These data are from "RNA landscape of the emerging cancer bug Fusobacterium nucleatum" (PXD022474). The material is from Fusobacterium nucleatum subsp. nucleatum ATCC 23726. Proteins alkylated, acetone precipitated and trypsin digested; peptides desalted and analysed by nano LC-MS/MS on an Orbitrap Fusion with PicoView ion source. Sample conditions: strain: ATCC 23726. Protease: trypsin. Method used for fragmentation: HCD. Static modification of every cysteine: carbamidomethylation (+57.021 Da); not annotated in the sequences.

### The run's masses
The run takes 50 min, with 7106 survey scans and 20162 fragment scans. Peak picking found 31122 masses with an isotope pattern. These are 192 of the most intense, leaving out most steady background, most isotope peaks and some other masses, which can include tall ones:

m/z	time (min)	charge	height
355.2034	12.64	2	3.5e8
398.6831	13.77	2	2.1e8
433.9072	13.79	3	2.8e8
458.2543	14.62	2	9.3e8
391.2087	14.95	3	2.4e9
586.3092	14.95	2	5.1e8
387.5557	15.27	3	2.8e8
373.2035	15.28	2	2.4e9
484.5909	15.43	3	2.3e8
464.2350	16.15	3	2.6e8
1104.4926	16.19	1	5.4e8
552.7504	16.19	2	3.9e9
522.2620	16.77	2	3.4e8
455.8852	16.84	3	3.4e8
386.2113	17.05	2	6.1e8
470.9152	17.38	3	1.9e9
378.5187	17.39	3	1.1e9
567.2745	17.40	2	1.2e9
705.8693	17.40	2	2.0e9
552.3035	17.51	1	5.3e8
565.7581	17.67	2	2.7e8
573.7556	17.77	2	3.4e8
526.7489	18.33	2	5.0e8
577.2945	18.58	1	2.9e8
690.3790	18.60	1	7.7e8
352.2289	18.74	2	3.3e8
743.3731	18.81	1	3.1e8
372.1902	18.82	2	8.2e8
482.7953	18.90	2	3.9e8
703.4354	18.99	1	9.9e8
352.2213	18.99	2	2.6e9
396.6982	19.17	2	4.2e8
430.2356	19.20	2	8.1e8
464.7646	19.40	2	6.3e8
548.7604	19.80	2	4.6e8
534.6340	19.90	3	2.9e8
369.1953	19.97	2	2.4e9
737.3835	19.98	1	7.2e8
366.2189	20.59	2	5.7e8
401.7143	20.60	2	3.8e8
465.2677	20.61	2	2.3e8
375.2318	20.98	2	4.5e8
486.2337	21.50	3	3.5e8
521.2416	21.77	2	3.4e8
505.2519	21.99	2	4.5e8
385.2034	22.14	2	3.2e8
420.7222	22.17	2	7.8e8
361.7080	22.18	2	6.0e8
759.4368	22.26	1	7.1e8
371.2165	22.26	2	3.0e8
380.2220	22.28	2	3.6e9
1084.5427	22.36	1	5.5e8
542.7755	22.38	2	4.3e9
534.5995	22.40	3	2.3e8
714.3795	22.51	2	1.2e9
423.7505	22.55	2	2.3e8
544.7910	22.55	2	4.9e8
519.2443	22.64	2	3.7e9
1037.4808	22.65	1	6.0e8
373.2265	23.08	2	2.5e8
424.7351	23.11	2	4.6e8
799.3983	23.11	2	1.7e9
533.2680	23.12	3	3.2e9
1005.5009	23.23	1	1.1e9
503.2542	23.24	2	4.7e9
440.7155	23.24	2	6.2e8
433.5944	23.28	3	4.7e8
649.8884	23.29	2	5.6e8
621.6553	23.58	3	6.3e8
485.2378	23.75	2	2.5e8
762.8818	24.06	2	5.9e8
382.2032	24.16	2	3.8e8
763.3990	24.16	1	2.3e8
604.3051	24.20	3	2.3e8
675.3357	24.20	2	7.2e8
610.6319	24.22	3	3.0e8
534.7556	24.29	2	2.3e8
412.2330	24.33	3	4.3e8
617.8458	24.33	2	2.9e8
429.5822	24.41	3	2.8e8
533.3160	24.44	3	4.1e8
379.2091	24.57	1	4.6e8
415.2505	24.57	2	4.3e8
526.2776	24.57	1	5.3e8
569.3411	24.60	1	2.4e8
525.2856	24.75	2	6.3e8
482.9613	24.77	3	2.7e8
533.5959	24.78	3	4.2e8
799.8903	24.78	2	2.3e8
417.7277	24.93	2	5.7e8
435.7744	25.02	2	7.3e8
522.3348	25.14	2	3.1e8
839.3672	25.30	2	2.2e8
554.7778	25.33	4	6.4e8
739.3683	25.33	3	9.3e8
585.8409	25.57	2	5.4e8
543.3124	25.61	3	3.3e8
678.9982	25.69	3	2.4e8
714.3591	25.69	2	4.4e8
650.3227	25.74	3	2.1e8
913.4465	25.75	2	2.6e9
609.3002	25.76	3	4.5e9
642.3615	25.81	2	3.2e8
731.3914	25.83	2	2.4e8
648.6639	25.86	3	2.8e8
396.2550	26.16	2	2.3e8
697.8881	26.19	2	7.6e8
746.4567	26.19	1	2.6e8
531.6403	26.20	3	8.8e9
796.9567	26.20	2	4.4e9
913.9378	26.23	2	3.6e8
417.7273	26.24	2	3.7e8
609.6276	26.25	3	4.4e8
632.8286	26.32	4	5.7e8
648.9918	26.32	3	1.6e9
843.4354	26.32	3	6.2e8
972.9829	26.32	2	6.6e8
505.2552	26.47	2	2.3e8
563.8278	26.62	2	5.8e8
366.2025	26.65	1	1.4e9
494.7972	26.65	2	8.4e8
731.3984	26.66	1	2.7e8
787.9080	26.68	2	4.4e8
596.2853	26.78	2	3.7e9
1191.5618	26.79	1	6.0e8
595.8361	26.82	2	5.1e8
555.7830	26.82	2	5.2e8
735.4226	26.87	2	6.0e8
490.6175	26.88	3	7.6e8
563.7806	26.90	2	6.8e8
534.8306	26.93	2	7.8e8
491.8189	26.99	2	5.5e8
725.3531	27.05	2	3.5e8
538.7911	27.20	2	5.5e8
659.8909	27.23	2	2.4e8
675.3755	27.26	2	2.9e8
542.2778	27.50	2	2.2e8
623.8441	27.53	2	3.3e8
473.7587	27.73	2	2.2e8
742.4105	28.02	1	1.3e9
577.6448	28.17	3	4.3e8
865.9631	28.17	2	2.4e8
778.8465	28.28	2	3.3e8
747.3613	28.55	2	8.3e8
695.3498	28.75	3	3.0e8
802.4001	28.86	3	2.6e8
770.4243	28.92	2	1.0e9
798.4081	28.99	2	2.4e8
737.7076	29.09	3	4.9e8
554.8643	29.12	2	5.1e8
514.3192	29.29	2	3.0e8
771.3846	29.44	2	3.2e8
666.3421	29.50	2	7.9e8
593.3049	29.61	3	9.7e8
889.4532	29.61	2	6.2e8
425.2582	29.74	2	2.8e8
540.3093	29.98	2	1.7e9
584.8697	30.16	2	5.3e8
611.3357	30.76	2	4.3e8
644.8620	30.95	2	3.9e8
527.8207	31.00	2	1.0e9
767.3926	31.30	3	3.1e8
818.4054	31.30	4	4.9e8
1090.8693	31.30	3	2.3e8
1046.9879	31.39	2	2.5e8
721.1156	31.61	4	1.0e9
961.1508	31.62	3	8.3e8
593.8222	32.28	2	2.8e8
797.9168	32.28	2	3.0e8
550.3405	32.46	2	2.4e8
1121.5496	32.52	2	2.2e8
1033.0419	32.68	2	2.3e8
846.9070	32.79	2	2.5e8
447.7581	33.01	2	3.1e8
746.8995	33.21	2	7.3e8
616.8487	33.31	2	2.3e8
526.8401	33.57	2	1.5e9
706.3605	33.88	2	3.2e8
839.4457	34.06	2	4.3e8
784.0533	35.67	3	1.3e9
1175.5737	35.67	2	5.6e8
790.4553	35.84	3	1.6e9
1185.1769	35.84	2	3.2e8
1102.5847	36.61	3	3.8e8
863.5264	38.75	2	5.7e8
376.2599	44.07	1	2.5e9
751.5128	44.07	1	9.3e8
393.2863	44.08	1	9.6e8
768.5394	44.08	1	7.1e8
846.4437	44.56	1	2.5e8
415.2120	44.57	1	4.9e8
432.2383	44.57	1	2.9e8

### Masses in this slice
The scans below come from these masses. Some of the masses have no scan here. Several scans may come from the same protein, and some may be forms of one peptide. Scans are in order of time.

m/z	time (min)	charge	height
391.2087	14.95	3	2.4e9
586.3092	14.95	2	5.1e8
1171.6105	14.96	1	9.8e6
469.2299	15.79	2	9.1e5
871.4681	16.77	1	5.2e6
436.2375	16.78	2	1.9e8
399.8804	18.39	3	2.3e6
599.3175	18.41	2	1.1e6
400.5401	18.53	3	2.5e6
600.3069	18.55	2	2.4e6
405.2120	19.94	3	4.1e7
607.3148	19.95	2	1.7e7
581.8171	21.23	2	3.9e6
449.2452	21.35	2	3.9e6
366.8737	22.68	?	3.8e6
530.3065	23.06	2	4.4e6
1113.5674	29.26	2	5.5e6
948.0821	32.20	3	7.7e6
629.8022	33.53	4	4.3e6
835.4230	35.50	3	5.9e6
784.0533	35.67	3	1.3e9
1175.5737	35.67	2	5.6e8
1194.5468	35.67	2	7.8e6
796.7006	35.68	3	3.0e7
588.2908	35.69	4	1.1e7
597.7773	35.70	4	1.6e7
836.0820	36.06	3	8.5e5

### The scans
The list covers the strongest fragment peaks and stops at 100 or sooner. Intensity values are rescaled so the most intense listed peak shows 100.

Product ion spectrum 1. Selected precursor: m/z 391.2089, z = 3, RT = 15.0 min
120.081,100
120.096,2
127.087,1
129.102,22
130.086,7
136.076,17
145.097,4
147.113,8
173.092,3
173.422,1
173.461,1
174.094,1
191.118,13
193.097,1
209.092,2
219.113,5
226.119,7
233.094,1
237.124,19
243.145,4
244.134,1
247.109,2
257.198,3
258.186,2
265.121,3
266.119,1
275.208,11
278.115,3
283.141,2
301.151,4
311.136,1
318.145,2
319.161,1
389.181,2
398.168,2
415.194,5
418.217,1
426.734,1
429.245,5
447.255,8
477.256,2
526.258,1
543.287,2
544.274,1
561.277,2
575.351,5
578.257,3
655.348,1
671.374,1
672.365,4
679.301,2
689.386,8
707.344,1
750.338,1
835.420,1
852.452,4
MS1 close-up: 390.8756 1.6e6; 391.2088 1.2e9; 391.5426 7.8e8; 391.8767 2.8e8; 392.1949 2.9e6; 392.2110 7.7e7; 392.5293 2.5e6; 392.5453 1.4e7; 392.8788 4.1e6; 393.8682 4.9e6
Identified fragments: imm(F) 120.08; y1-H2O 129.10; int(TY-CO) 237.12; imm(Y) 136.08; a2 191.12; y2 275.21; y4 447.26; y1 147.11; y1-NH3 130.09; y4-H2O 429.25; b2 219.11; int(NKGD) 415.19; y5 575.35; int(AT-CO) 145.10; int(KGD) 301.15; y7 852.45; int(NK) 243.15; y6-NH3 672.37; int(TY) 265.12; y2-H2O 257.20; int(YN) 278.12; int(AT) 173.09; int(TY-H2O) 247.11; y8++ 477.26; y7++ 426.73; b6-H2O 707.34; y7-NH3++ 418.22
Proposed sequence: FATYNKGDKK
Certainty: near certain
Competing matches: none found
Source protein: Major outer membrane protein (HMPREF0397_1003, D5RCR8)

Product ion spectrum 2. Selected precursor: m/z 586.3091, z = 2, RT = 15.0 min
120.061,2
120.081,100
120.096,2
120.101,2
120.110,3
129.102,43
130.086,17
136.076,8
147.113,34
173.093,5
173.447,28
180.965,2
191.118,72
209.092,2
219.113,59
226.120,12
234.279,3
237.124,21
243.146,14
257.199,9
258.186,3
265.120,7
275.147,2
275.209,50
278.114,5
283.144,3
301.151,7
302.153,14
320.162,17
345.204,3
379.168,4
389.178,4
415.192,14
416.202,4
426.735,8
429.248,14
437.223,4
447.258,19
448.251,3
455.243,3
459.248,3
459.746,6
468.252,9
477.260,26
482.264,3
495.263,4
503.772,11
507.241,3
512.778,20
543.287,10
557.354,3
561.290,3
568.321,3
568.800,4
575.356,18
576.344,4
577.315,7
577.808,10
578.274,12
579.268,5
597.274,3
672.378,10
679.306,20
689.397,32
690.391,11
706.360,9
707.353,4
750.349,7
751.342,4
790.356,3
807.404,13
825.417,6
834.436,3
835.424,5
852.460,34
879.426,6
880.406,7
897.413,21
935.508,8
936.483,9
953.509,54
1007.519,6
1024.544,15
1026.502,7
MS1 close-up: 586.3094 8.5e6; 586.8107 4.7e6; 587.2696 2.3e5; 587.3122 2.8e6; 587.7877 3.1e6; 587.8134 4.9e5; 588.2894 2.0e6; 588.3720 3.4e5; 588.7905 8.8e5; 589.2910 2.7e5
Same neutral mass as scan 1, at another charge and at about the same time. Recurring here: that scan's b2, y1, y2, y4, y5, y7, y7++ and y8++.
Identified fragments: imm(F) 120.08; a2 191.12; b2 219.11; y8 953.51; y2 275.21; y1-H2O 129.10; y1 147.11; y7 852.46; y6 689.40; y8++ 477.26; int(TY-CO) 237.12; b8 897.41; y9++ 512.78; y4 447.26; y5 575.36; y1-NH3 130.09; b3 320.16; y9 1024.54; b3-H2O 302.15; y4-H2O 429.25; int(NK) 243.15; y9-H2O++ 503.77; y6-NH3 672.38; y8-H2O++ 468.25; y2-H2O 257.20; y8-NH3 936.48; imm(Y) 136.08; y7++ 426.74; y8-H2O 935.51; int(KGD) 301.15; int(TY) 265.12; parent-H2O++ 577.32; y9-NH3 1007.52; b5-H2O 579.27; int(AT) 173.09; int(YN) 278.11; y7-NH3 835.42; b6-H2O 707.35; y6++ 345.20; b5 597.27; y2-NH3 258.19
Proposed sequence: FATYNKGDKK
Certainty: near certain
Competing matches: none found
Source protein: Major outer membrane protein (HMPREF0397_1003, D5RCR8)

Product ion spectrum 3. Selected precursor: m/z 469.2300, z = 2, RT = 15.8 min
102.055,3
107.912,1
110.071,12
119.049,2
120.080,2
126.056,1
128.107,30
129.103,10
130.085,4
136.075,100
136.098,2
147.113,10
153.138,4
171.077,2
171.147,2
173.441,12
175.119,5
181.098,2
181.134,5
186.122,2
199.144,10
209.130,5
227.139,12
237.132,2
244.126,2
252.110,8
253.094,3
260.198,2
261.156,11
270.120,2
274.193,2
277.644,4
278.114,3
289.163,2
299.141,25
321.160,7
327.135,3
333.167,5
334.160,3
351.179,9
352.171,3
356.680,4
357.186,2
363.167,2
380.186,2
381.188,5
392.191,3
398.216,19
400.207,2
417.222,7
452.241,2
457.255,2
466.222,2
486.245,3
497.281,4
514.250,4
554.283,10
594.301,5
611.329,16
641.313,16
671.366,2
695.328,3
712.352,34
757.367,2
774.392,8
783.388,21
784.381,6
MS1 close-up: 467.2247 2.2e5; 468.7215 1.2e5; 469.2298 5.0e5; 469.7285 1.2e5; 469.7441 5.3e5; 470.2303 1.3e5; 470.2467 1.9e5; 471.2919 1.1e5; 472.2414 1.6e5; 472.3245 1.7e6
Identified fragments: imm(Y) 136.08; a2 299.14; y3 398.22; y5 611.33; imm(H) 110.07; y2 261.16; y1-H2O 129.10; y1 147.11; int(NVH) 351.18; y6 774.39; int(HN) 252.11; y5-NH3 594.30; y3-NH3 381.19; y1-NH3 130.09; y4 497.28; int(YN) 278.11; b2 327.14; y6-NH3 757.37; y2-NH3 244.13
Proposed sequence: YYNVHNK
Certainty: near certain
Competing matches: none found
Source protein: Major outer membrane protein (HMPREF0397_1003, D5RCR8)

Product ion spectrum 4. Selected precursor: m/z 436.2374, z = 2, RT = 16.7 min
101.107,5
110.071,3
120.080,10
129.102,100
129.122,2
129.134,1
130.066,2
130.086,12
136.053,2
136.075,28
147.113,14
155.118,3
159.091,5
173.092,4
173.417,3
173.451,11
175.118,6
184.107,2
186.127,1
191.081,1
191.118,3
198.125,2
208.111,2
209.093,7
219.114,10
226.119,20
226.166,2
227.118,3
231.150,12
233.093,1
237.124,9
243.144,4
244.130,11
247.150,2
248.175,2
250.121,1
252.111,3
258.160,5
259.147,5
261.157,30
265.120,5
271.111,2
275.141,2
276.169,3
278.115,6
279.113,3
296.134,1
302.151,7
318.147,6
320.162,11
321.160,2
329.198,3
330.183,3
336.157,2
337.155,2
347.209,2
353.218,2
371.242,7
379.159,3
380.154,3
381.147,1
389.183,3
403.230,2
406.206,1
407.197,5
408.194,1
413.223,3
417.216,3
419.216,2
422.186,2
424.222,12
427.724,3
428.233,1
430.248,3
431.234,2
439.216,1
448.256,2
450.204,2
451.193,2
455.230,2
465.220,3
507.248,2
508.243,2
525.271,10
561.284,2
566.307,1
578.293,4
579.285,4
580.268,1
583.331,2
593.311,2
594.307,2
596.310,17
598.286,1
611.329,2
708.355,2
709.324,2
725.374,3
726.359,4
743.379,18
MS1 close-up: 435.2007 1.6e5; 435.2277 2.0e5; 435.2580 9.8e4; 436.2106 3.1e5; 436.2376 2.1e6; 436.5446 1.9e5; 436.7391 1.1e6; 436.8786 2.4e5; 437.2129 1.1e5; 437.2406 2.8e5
Identified fragments: y1-H2O 129.10; y2 261.16; imm(Y) 136.08; y6 743.38; y5 596.31; y1 147.11; y1-NH3 130.09; y3 424.22; int(FAT) 320.16; y2-NH3 244.13; int(FA) 219.11; imm(F) 120.08; y4 525.27; int(TY-CO) 237.12; int(FAT-H2O) 302.15; int(ATY-H2O) 318.15; int(YN) 278.12; b2-NH3 259.15; b2-H2O 258.16; a1 101.11; int(TY) 265.12; y3-NH3 407.20; y6-NH3 726.36; y5-NH3 579.29; int(AT) 173.09; y5-H2O 578.29; b4-H2O 430.25; b3-NH3 330.18; b2 276.17; b6 725.37; b3-H2O 329.20; parent-NH3++ 427.72; int(FA-CO) 191.12; b3 347.21; b5-H2O 593.31; y4-NH3 508.24; b4 448.26; a5 583.33; b5-NH3 594.31; int(ATYN) 450.20; int(ATY) 336.16; b5 611.33; a2 248.18; b4-NH3 431.23; y4-H2O 507.25; int(YN-CO) 250.12
Proposed sequence: KFATYNK
Certainty: near certain
Competing matches: none found
Source protein: Major outer membrane protein (HMPREF0397_1003, D5RCR8)

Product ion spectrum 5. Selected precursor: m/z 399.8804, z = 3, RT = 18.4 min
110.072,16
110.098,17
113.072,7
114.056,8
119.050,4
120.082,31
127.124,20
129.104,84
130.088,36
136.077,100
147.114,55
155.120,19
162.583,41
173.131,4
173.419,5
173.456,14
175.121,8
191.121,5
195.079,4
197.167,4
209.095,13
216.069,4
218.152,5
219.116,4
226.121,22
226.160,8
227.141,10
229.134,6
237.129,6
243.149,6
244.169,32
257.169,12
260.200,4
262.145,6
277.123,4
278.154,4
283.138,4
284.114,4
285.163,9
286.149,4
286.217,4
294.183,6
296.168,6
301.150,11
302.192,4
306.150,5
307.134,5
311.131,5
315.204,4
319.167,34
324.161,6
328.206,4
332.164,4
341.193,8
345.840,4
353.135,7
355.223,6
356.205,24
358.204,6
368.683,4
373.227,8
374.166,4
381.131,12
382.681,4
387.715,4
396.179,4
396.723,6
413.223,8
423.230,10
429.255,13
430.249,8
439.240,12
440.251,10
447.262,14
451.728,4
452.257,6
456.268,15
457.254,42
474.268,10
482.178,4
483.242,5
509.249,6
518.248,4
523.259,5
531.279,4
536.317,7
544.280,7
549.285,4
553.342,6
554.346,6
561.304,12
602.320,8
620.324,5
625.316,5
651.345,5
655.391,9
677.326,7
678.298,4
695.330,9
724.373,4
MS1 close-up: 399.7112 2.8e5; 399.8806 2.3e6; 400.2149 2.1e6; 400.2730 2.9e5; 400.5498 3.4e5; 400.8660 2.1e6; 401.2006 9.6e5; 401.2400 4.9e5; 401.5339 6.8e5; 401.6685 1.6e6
Identified fragments: imm(Y) 136.08; y1-H2O 129.10; y1 147.11; b4-NH3 457.25; y1-NH3 130.09; y3 319.17; imm(F) 120.08; b3-NH3 356.21; a1 127.12; b1 155.12; b4-H2O 456.27; y4 447.26; y4-H2O 429.26; y5 561.30; y3-H2O 301.15; b4 474.27; b7++ 440.25; b2-NH3 285.16; b3 373.23; y5-NH3 544.28; y2 262.15; b3-H2O 355.22; b5-NH3 620.32; y6 724.37; b2 302.19
Proposed sequence: (+26.02)-KFATYNKGDK
Certainty: very likely
Competing matches: none found
Source protein: Major outer membrane protein (HMPREF0397_1003, D5RCR8)

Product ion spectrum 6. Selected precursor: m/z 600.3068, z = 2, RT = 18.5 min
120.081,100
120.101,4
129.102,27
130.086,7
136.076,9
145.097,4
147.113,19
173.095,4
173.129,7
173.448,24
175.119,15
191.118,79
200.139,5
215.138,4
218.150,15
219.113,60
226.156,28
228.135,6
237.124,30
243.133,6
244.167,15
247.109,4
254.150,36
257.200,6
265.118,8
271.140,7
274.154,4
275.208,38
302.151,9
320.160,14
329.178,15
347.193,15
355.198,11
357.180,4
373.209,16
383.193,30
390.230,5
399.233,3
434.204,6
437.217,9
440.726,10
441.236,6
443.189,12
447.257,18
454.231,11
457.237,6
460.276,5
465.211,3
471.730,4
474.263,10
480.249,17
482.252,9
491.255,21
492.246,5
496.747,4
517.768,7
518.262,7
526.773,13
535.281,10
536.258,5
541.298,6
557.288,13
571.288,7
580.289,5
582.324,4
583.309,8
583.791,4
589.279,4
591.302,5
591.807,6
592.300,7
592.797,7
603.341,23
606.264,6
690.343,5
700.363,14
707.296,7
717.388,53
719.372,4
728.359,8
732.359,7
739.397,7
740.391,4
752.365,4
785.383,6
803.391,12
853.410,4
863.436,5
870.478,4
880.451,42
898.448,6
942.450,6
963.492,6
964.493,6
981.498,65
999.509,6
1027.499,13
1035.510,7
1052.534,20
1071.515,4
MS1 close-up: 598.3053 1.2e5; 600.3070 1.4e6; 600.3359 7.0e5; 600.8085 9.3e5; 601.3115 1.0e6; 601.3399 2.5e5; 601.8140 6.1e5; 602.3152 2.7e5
Against scan 1, the neutral mass is about 27.99 Da heavier. Recurring here: scan 1's b2, y1, y2 and y4. Moved by the same mass, divided by the ion's charge: that scan's y5 to 603.34, y7 to 880.45, y7++ to 440.73, y8++ to 491.26.
Identified fragments: imm(F) 120.08; a2 191.12; y8 981.50; b2 219.11; y6 717.39; y7 880.45; y2 275.21; int(TY-CO) 237.12; y1-H2O 129.10; y5 603.34; y8++ 491.26; y9 1052.53; y1 147.11; y4 447.26; y3-NH3 373.21; y6-NH3 700.36; b3 320.16; y9++ 526.77; int(NK(+27.99)GD) 443.19; y7++ 440.73; b3-H2O 302.15; y8-H2O++ 482.25; imm(Y) 136.08; int(TY) 265.12; int(NK(+27.99)) 271.14; y9-H2O++ 517.77; y1-NH3 130.09; y9-NH3 1035.51; y9-NH3++ 518.26; y8-H2O iso1 964.49; parent-H2O++ iso1 591.81; y8-H2O 963.49; int(K(+27.99)GDK) 457.24; int(YNK(+27.99)) 434.20; y7-NH3 863.44; parent-H2O++ 591.30; y3 390.23; int(TY-H2O) 247.11; b4-H2O 465.21
Proposed sequence: FATYNK(+27.99)GDKK
Certainty: very likely
Competing matches: none found
Source protein: Major outer membrane protein (HMPREF0397_1003, D5RCR8)

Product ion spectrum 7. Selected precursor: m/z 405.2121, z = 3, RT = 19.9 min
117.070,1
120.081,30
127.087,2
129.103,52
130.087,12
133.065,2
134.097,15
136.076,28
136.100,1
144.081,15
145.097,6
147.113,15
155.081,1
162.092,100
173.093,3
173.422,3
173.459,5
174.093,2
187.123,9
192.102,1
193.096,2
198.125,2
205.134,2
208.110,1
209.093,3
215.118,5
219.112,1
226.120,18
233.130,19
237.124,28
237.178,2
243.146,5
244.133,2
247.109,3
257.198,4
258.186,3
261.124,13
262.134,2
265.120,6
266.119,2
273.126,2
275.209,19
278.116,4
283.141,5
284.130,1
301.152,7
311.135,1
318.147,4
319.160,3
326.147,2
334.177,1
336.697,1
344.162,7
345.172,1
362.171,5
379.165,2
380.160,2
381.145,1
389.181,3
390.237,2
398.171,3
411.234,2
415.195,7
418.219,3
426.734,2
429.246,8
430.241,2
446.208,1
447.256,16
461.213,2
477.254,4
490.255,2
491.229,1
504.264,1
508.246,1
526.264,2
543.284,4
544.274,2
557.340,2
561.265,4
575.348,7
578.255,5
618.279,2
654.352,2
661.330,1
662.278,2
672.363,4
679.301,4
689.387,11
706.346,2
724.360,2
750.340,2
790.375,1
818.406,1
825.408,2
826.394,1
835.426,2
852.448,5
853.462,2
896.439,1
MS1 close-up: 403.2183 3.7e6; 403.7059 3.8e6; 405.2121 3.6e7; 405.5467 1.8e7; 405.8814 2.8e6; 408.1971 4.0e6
Relative to scan 1, this peptide measures about 42.01 Da heavier. Shared peaks include that scan's y1, y2, y4, y5, y7, y7++ and y8++. Shifted by that mass: scan 1's b2 to 261.12.
Identified fragments: a1 162.09; y1-H2O 129.10; imm(F) 120.08; int(TY-CO) 237.12; imm(Y) 136.08; y2 275.21; a2 233.13; y4 447.26; y1 147.11; b2 261.12; y1-NH3 130.09; y6 689.39; y4-H2O 429.25; b3-H2O 344.16; int(NKGD) 415.20; int(KGD) 301.15; y5 575.35; int(AT-CO) 145.10; int(TY) 265.12; int(NK) 243.15; b3 362.17; y7 852.45; y6-NH3 672.36; y2-H2O 257.20; y8++ 477.25; int(AT) 173.09; int(TY-H2O) 247.11; y2-NH3 258.19; y7-NH3++ 418.22; y7++ 426.73; y7-NH3 835.43; b6-NH3 750.34; y5-H2O 557.34; b8-H2O++ 461.21; y3 390.24; a3 334.18; y9-NH3++ 504.26; int(AT-H2O) 155.08
Proposed sequence: (+42.01)-FATYNKGDKK
Certainty: very likely
Competing matches: none found
Source protein: Major outer membrane protein (HMPREF0397_1003, D5RCR8)

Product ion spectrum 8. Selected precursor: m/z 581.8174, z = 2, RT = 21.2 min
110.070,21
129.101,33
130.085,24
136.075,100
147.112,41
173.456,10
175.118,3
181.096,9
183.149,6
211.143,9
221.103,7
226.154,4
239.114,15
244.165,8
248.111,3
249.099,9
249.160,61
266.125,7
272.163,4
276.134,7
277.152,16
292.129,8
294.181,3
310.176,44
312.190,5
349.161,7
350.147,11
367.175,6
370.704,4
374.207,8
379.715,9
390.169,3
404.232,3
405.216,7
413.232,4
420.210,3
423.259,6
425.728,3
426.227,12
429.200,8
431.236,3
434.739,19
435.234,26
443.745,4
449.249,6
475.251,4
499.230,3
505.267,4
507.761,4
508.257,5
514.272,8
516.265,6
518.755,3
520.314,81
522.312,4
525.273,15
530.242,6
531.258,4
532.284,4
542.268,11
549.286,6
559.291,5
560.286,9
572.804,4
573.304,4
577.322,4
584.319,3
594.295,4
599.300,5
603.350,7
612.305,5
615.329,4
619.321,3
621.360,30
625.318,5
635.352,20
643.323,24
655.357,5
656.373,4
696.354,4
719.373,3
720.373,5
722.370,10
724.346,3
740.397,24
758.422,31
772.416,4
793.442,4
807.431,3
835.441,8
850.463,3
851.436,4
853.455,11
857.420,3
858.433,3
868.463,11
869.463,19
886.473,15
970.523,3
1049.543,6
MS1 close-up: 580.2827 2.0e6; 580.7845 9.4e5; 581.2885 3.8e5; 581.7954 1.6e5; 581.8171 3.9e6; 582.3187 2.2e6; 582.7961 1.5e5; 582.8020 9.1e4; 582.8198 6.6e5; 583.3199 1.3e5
Identified fragments: imm(Y) 136.08; y4 520.31; a2 249.16; y2 310.18; y1 147.11; y1-H2O 129.10; y6 758.42; y5 621.36; y7-NH3++ 435.23; y1-NH3 130.09; y6-H2O 740.40; b5 643.32; imm(H) 110.07; y7-NH3 869.46; y7-H2O++ 434.74; b2 277.15; y8++ 525.27; y7 886.47; int(HT) 239.11; b7 853.46; b4 542.27; y7-H2O 868.46; b6-H2O 722.37; y6++ 379.72; int(PL) 211.14; int(PLY) 374.21; b7-H2O 835.44; int(YQ) 292.13; b3 405.22; int(QH) 266.13; int(HT-H2O) 221.10; y5-H2O 603.35; int(QHT-H2O) 349.16; y8 1049.54; int(QHT) 367.18; y3 423.26; int(PL-CO) 183.15; y8-H2O++ 516.27; int(HTPL) 449.25; b5-H2O 625.32; int(TPL) 312.19; y6-H2O++ 370.70; parent-NH3++ 573.30; y7++ 443.75; int(TPLY) 475.25; a5 615.33; parent-H2O++ 572.80; int(TPL-H2O) 294.18
Proposed sequence: LYQHTPLYK
Certainty: toss-up
Competing matches: IYQHTPLYK [toss-up]
Source protein: Major outer membrane protein (HMPREF0397_1003, D5RCR8)

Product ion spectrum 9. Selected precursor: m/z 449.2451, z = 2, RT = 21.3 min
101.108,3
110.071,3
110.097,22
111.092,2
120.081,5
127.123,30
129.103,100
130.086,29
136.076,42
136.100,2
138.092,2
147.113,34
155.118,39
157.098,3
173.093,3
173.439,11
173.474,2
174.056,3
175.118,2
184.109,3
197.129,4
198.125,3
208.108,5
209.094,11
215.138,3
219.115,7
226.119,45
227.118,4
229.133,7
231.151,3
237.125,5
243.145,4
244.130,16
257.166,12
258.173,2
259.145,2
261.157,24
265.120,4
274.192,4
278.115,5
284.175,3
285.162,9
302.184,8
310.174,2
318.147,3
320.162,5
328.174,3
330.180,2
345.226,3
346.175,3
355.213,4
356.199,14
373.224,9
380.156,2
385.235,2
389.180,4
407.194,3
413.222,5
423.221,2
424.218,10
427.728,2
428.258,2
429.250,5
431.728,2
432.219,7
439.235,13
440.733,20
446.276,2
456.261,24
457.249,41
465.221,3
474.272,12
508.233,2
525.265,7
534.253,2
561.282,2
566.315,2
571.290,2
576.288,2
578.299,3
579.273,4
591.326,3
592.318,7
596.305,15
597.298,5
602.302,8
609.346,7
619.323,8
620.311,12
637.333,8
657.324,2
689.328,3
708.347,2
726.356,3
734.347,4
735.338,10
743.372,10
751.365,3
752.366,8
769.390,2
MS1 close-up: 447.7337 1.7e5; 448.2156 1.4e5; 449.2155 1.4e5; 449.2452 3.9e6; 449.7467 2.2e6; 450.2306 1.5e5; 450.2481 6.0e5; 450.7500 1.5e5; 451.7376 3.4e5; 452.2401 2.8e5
Against scan 4, the neutral mass is about 26.02 Da heavier. The peaks in common include that scan's y1, y2, y3, y4, y5 and y6. Shifted by that mass: scan 4's b2 to 302.18, b3 to 373.22, b4 to 474.27, b5 to 637.33.
Identified fragments: y1-H2O 129.10; imm(Y) 136.08; b4-NH3 457.25; b1 155.12; y1 147.11; a1 127.12; y1-NH3 130.09; y2 261.16; b4-H2O 456.26; parent-NH3++ 440.73; y2-NH3 244.13; y5 596.31; b3-NH3 356.20; b4 474.27; b5-NH3 620.31; y6 743.37; y3 424.22; b2-NH3 285.16; b3 373.22; b5-H2O 619.32; b2 302.18; b5 637.33; y4 525.27; int(TY-CO) 237.13; int(FAT) 320.16; int(YN) 278.12; imm(F) 120.08; b6-NH3 734.35; a2 274.19; y2-H2O 243.15; b3-H2O 355.21; int(TY) 265.12; y5-NH3 579.27; y6-NH3 726.36; y5-H2O 578.30; int(AT) 173.09; y3-NH3 407.19; a3 345.23; b2-H2O 284.18; imm(K) 101.11; a4 446.28; y4-NH3 508.23
Proposed sequence: (+26.02)-KFATYNK
Certainty: very likely
Competing matches: none found
Source protein: Major outer membrane protein (HMPREF0397_1003, D5RCR8)

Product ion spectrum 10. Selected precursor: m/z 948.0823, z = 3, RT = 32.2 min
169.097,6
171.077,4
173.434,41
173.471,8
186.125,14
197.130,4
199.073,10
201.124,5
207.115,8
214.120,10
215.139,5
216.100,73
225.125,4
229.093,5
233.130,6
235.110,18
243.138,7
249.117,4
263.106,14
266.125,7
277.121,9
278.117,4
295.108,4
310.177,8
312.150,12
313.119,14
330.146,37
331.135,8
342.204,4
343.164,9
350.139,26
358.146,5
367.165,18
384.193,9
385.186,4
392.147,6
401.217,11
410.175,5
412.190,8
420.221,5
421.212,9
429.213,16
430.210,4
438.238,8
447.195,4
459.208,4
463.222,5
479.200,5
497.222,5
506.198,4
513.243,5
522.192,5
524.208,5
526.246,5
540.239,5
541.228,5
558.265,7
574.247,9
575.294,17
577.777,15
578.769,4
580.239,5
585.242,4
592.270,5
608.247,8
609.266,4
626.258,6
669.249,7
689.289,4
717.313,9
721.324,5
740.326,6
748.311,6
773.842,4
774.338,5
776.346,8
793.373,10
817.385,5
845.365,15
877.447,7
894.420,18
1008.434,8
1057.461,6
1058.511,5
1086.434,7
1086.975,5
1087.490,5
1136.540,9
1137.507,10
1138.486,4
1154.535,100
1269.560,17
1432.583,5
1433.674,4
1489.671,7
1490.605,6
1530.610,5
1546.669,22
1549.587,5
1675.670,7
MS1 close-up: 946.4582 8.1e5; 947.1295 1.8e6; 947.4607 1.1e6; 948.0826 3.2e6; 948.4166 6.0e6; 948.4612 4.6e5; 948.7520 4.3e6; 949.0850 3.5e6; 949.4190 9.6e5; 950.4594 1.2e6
Identified fragments: y8 1154.54; b2 216.10; b3 330.15; int(SFD) 350.14; y12 1546.67; int(SF) 235.11; y6 894.42; y9 1269.56; y4 575.29; b4 429.21; y8++ 577.78; int(PYTW(+31.99)HQ) 845.37; int(FD) 263.11; int(NV-CO) 186.13; b3-NH3 313.12; a4 401.22; int(NV) 214.12; y5 793.37; b2-NH3 199.07; y8-NH3 1137.51; int(NVE) 343.16; y3-NH3 421.21; int(FE) 277.12; y8-H2O 1136.54; y5-NH3 776.35; int(SF-CO) 207.12; b4-NH3 412.19; y2 310.18; y3 438.24; int(EL) 243.14; y11 1489.67; int(HQ) 266.13; y4-NH3 558.27; y17++ 1086.43; y7 1057.46; int(DFE) 392.15; int(LSFD) 463.22; b5-NH3 541.23; int(EL-CO) 215.14; y12++ iso1 774.34; int(FDF) 410.18; b5-H2O 540.24; int(LS) 201.12; int(NN) 229.09; int(TW(+31.99)HQ) 585.24; int(GGY) 278.12; int(EL-H2O) 225.13; y12++ 773.84; int(VEL) 342.20
Proposed sequence: TNNVELSFDFEGGYDPYTW(+31.99)HQYK
Certainty: very likely
Competing matches: none found
Source protein: Major outer membrane protein (HMPREF0397_1003, D5RCR8)

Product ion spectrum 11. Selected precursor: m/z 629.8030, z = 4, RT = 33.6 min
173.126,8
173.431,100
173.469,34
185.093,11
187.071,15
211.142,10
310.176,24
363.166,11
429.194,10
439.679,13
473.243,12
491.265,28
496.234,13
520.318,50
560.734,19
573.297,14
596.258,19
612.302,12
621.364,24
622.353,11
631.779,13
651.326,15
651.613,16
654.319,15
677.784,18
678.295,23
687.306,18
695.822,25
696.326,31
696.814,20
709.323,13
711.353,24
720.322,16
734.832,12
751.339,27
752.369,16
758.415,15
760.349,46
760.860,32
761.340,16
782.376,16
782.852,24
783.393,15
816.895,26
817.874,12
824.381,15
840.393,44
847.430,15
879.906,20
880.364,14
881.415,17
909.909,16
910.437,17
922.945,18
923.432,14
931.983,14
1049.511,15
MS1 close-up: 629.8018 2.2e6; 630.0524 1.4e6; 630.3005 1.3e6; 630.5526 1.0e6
Identified fragments: y4 520.32; b7 840.39; b4 491.27; b6 711.35; y5 621.36; y2 310.18; b14++ 879.91; b9++ 560.73; b10++ 596.26; y15-H2O++ 922.95; b11++ 677.78; y12++ 782.38; y6 758.42; b5 654.32; y15-NH3++ 923.43; y9-NH3++ 573.30; b4-H2O 473.24; int(SQF) 363.17
Proposed sequence: KSQFYGEIEAYLYQHTPLYK and a potassium ion in place of a proton (+37.956 Da), position not fixed by the fragments
Certainty: very likely
Competing matches: none found
Source protein: Major outer membrane protein (HMPREF0397_1003, D5RCR8)

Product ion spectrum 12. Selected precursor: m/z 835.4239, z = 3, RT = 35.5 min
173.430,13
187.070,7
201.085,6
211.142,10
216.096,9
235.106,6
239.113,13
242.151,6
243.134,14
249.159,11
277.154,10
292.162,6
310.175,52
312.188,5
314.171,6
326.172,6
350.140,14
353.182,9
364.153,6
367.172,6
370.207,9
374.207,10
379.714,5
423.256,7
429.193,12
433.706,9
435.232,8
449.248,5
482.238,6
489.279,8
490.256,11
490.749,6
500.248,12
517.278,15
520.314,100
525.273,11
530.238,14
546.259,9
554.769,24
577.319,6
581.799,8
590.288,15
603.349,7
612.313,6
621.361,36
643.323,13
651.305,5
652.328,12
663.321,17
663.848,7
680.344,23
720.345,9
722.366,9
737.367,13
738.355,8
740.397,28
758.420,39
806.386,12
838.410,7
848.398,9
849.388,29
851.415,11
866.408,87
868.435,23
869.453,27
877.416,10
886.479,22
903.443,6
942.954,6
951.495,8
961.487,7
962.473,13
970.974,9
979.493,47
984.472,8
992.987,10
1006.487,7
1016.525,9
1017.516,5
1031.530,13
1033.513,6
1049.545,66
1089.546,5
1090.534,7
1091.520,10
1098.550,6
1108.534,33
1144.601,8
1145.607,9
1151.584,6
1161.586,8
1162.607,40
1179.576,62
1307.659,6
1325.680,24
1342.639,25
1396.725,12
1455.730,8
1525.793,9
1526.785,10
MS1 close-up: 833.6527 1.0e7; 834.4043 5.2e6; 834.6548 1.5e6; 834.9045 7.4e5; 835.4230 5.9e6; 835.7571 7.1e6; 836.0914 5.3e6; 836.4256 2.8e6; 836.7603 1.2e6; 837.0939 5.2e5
Relative to scan 11, this peptide measures about 11.93 Da lighter. Shared peaks include that scan's y2, y4, y5 and y6. Moved by the same mass, divided by the ion's charge: scan 11's b9++ to 554.77, b10++ to 590.29.
Identified fragments: y4 520.31; b7 866.41; y8 1049.55; b10 1179.58; y2 310.18; b8 979.49; y9 1162.61; y6 758.42; y5 621.36; b9 1108.53; b7-NH3 849.39; y6-H2O 740.40; y7-NH3 869.45; b11 1342.64; y10 1325.68; b9++ 554.77; b5 680.34; y7 886.48; b5-NH3 663.32; b10++ 590.29; b4 517.28; int(YQHT) 530.24; int(EI) 243.13; y8-H2O 1031.53; int(HT) 239.11; b6 737.37; b8-NH3 962.47; y11 1396.73; b4-NH3 500.25; int(YL-CO) 249.16; y8++ 525.27; b8++ 490.26; b9-NH3 1091.52; y12 iso1 1526.79; int(PLY) 374.21; b16++ 992.99; int(YL) 277.15; b6-NH3 720.35; b3-NH3 353.18; int(SQ) 216.10; b9-NH3++ 546.26; b7++ 433.71; y9-NH3 1145.61; b7-H2O 848.40; y12 1525.79; b3 370.21; y7-NH3++ 435.23; b16-NH3++ 984.47; b12 1455.73; a8 951.50; y9-H2O 1144.60; int(GE) 187.07; b8-H2O 961.49; b9-H2O 1090.53; y3 423.26; a7 838.41; y5-H2O 603.35; int(IEA) 314.17; int(QHT) 367.17; b2 242.15; int(EAY) 364.15; y10-H2O 1307.66; y6++ 379.71; b18-NH3++ 1089.55
Proposed sequence: (+26.02)-KSQFYGEIEAYLYQHTPLYK
Certainty: very likely
Competing matches: none found
Source protein: Major outer membrane protein (HMPREF0397_1003, D5RCR8)

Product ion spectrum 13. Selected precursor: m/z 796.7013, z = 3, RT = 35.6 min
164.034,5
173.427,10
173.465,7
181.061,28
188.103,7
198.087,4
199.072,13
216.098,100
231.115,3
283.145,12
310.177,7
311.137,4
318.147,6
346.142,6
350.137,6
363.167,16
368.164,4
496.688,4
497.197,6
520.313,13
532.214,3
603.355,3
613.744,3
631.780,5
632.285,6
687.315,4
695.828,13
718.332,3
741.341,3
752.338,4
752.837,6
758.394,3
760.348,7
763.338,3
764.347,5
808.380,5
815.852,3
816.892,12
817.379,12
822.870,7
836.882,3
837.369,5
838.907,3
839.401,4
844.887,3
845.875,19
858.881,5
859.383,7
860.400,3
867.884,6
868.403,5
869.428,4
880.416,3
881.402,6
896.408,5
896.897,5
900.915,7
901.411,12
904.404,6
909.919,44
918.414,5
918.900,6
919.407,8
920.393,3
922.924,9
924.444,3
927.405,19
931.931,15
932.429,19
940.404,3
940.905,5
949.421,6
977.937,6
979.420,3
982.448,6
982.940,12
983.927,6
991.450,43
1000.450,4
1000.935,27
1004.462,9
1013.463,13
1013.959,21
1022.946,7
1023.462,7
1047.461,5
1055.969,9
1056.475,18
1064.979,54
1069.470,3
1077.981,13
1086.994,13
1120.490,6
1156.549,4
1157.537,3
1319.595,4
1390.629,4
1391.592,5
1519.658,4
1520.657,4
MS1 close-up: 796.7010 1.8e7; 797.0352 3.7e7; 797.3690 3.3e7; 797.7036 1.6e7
Identified fragments: b2 216.10; y16++ iso1 1013.96; y15++ iso1 932.43; b3 363.17; y15++ 931.93; y4 520.31; b2-NH3 199.07; y17-H2O++ 1077.98; y16++ 1013.46; y17++ 1086.99; y15-H2O++ 922.92; y16-H2O++ 1004.46; y2 310.18; a2 188.10; b3-NH3 346.14; int(YGE) 350.14; b2-H2O 198.09; y13++ 838.91; y5-H2O 603.36
Proposed sequence: SQFYGEIEAYLYQHTPLYK, carrying a calcium ion in place of two protons (+37.947 Da) at an undetermined site
Certainty: toss-up
Competing matches: none found
Source protein: Major outer membrane protein (HMPREF0397_1003, D5RCR8), if the peptide is right

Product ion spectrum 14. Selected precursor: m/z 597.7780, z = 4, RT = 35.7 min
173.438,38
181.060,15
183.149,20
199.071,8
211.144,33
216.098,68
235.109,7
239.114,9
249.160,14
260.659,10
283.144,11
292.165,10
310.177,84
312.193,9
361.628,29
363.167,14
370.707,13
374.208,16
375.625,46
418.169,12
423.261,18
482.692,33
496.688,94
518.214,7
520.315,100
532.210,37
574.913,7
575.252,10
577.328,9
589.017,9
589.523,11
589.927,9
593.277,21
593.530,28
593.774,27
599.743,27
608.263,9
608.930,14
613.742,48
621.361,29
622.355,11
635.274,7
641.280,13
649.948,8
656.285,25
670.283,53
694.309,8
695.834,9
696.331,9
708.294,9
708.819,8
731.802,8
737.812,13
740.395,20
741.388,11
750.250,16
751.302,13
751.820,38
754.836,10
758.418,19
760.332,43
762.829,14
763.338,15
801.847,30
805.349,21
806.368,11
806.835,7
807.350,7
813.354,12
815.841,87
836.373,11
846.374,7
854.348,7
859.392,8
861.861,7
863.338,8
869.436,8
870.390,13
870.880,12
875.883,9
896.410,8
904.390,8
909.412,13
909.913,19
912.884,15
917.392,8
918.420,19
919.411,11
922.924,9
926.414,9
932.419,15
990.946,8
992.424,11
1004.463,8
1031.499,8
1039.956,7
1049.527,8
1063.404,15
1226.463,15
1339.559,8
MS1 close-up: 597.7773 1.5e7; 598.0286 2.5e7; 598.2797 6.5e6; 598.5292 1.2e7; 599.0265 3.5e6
Compared with scan 12, the neutral mass is about 116.17 Da lighter. The peaks in common include scan 12's y2, y3, y4, y5, y6 and y8. Moved by the same mass: that scan's b7 to 750.25 (b6 here), b8 to 863.34 (b7 here), b10 to 1063.40 (b9 here), b11 to 1226.46 (b10 here), b12 to 1339.56 (b11 here).
Identified fragments: y4 520.32; y2 310.18; b2 216.10; y5 621.36; parent-NH3++++ 593.53; parent-H2O++++ 593.28; y6-H2O 740.40; y6 758.42; y3 423.26; b6 750.25; int(PLY) 374.21; b9 1063.40; b10 1226.46; b3 363.17; y6-H2O++ 370.71; y6-NH3 741.39; y4++ 260.66; y2-H2O 292.17; y15-H2O++ 922.92; int(TPL) 312.19; b11 1339.56; b7 863.34; b2-NH3 199.07; y16-H2O++ 1004.46; y7-NH3 869.44; y8 1049.53; b17++ 1039.96
Proposed sequence: SQFYGEIEAYLYQHTPLYK with a calcium ion in place of two protons (+37.947 Da); the site is not settled
Certainty: very likely
Competing matches: none found
Source protein: Major outer membrane protein (HMPREF0397_1003, D5RCR8)

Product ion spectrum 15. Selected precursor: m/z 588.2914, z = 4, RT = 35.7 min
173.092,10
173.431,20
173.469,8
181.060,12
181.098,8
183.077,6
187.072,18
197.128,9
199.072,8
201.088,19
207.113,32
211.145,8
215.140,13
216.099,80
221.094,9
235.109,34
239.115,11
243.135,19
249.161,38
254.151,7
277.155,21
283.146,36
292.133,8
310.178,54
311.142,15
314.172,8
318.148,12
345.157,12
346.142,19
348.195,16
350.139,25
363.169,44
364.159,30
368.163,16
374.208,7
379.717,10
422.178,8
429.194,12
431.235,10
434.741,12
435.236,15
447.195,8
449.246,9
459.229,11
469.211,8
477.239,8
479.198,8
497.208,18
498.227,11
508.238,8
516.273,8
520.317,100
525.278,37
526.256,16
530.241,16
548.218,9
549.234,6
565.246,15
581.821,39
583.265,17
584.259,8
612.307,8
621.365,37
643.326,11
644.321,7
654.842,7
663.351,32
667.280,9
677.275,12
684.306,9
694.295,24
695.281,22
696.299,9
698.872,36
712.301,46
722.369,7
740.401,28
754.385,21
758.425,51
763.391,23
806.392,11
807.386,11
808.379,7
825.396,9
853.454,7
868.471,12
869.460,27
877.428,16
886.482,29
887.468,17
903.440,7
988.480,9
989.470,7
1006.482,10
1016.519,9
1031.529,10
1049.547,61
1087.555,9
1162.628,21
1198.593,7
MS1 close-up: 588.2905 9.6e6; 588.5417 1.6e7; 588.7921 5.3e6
Relative to scan 14, the neutral mass is about 37.95 Da lighter. The peaks in common include that scan's b2, b3, y2, y4, y5, y6 and y8. Moved by the same mass: that scan's b6 to 712.30.
Identified fragments: y4 520.32; b2 216.10; y8 1049.55; y2 310.18; y6 758.43; b6 712.30; b3 363.17; y9++ 581.82; int(YL-CO) 249.16; y8++ 525.28; y5 621.37; int(FY-CO) 283.15; y11++ 698.87; int(AY) 235.11; int(AY-CO) 207.11; y10++ 663.35; y7 886.48; y7-NH3 869.46; int(YGE) 350.14; b6-H2O 694.30; y12++ 763.39; y12-H2O++ 754.39; int(YL) 277.16; y9 1162.63; int(EA) 201.09; int(EI) 243.14; b3-NH3 346.14; int(FYGE) 497.21; int(GE) 187.07; int(AYL) 348.20; int(FYG) 368.16; int(YQHT) 530.24; b5-H2O 565.25; y7-NH3++ 435.24; int(FY) 311.14; int(EI-CO) 215.14; y7-H2O++ 434.74; int(YQH) 429.19; y7-H2O 868.47; b3-H2O 345.16; int(HT) 239.12; int(EA-CO) 173.09; y8-H2O 1031.53; y6++ 379.72; a6 684.31; int(YG) 221.09; int(YQ) 292.13; int(IEAY) 477.24; int(IEA) 314.17; b2-NH3 199.07; int(PL) 211.15; y8-H2O++ 516.27; int(PLY) 374.21; y10-NH3++ 654.84; int(EA-H2O) 183.08
Proposed sequence: SQFYGEIEAYLYQHTPLYK
Certainty: near certain
Competing matches: none found
Source protein: Major outer membrane protein (HMPREF0397_1003, D5RCR8)

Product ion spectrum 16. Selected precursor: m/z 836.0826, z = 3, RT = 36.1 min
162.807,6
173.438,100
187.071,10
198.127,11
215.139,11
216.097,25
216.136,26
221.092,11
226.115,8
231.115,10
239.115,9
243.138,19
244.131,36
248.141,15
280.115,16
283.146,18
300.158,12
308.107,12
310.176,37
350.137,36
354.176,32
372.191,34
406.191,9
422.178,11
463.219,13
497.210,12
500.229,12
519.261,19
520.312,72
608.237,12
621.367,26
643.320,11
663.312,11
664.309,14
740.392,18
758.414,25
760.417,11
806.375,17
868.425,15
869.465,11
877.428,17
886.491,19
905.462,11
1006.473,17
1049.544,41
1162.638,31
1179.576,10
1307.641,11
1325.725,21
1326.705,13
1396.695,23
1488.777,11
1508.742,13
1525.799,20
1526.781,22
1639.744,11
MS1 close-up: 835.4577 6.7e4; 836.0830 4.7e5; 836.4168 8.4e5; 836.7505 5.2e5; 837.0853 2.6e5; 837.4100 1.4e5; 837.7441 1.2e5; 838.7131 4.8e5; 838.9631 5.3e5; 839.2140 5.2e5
Against scan 12, this peptide measures about 1.98 Da heavier. The peaks in common include that scan's y2, y4, y5, y6, y7, y8 and y12. Shifted by that mass: scan 12's b2 to 244.13, b3 to 372.19, b4 to 519.26.
Identified fragments: y4 520.31; y8 1049.54; y2 310.18; b2 244.13; int(YGE) 350.14; b3 372.19; b3-H2O 354.18; y9 1162.64; a2 216.14; y5 621.37; y6 758.41; y10 1325.73; y12 1525.80; int(EI) 243.14; y7 886.49; b4 519.26; b5-H2O 664.31; y12-NH3 1508.74; int(YGEI) 463.22; int(GEI) 300.16; int(FYGE) 497.21; int(YG) 221.09; int(EI-CO) 215.14; y7-NH3 869.47; int(HT) 239.12; b2-H2O 226.12
Proposed sequence: K(+27.99)SQFYGEIEAYLYQHTPLYK
Certainty: likely
Competing matches: (+27.99)-KSQFYGEIEAYLYQHTPLYK [long shot]
Source protein: Major outer membrane protein (HMPREF0397_1003, D5RCR8)

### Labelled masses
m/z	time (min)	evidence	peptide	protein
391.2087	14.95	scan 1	FATYNKGDKK	Major outer membrane protein (D5RCR8)
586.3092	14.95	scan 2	FATYNKGDKK	Major outer membrane protein (D5RCR8)
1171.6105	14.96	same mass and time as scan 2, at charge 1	FATYNKGDKK	Major outer membrane protein (D5RCR8)
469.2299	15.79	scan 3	YYNVHNK	Major outer membrane protein (D5RCR8)
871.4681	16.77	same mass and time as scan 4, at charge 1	KFATYNK	Major outer membrane protein (D5RCR8)
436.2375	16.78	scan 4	KFATYNK	Major outer membrane protein (D5RCR8)
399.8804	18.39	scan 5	(+26.02)-KFATYNKGDK	Major outer membrane protein (D5RCR8)
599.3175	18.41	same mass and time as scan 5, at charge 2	(+26.02)-KFATYNKGDK	Major outer membrane protein (D5RCR8)
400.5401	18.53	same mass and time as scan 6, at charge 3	FATYNK(+27.99)GDKK	Major outer membrane protein (D5RCR8)
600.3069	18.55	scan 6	FATYNK(+27.99)GDKK	Major outer membrane protein (D5RCR8)
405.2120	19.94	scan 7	(+42.01)-FATYNKGDKK	Major outer membrane protein (D5RCR8)
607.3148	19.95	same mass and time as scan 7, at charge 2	(+42.01)-FATYNKGDKK	Major outer membrane protein (D5RCR8)
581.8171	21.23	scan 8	LYQHTPLYK (I or L uncertain)	Major outer membrane protein (D5RCR8)
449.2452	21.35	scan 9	(+26.02)-KFATYNK	Major outer membrane protein (D5RCR8)
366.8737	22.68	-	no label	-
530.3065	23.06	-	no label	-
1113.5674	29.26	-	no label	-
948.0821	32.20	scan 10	TNNVELSFDFEGGYDPYTW(+31.99)HQYK	Major outer membrane protein (D5RCR8)
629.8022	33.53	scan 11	KSQFYGEIEAYLYQHTPLYK, carrying a potassium ion in place of a proton (+37.956 Da) at an undetermined site	Major outer membrane protein (D5RCR8)
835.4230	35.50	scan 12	(+26.02)-KSQFYGEIEAYLYQHTPLYK	Major outer membrane protein (D5RCR8)
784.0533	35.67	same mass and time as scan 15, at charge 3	SQFYGEIEAYLYQHTPLYK	Major outer membrane protein (D5RCR8)
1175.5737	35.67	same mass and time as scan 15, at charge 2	SQFYGEIEAYLYQHTPLYK	Major outer membrane protein (D5RCR8)
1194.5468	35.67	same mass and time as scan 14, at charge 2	SQFYGEIEAYLYQHTPLYK and a calcium ion in place of two protons (+37.947 Da), position not fixed by the fragments	Major outer membrane protein (D5RCR8)
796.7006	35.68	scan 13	SQFYGEIEAYLYQHTPLYK with a calcium ion in place of two protons (+37.947 Da); the site is not settled (only a guess)	Major outer membrane protein (D5RCR8), if the peptide is right
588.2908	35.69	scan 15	SQFYGEIEAYLYQHTPLYK	Major outer membrane protein (D5RCR8)
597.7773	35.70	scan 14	SQFYGEIEAYLYQHTPLYK with a calcium ion in place of two protons (+37.947 Da) (unlocalised)	Major outer membrane protein (D5RCR8)
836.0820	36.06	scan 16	K(+27.99)SQFYGEIEAYLYQHTPLYK (site uncertain)	Major outer membrane protein (D5RCR8)

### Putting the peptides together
- Scans 1, 2, 3, 4, 5, 6, 7, 8, 9, 10, 11, 12, 14, 15 and 16: 8 peptides of Major outer membrane protein (HMPREF0397_1003, D5RCR8). These scans cover residues 243-302 of its 368 residues. Scan 13 may belong here too.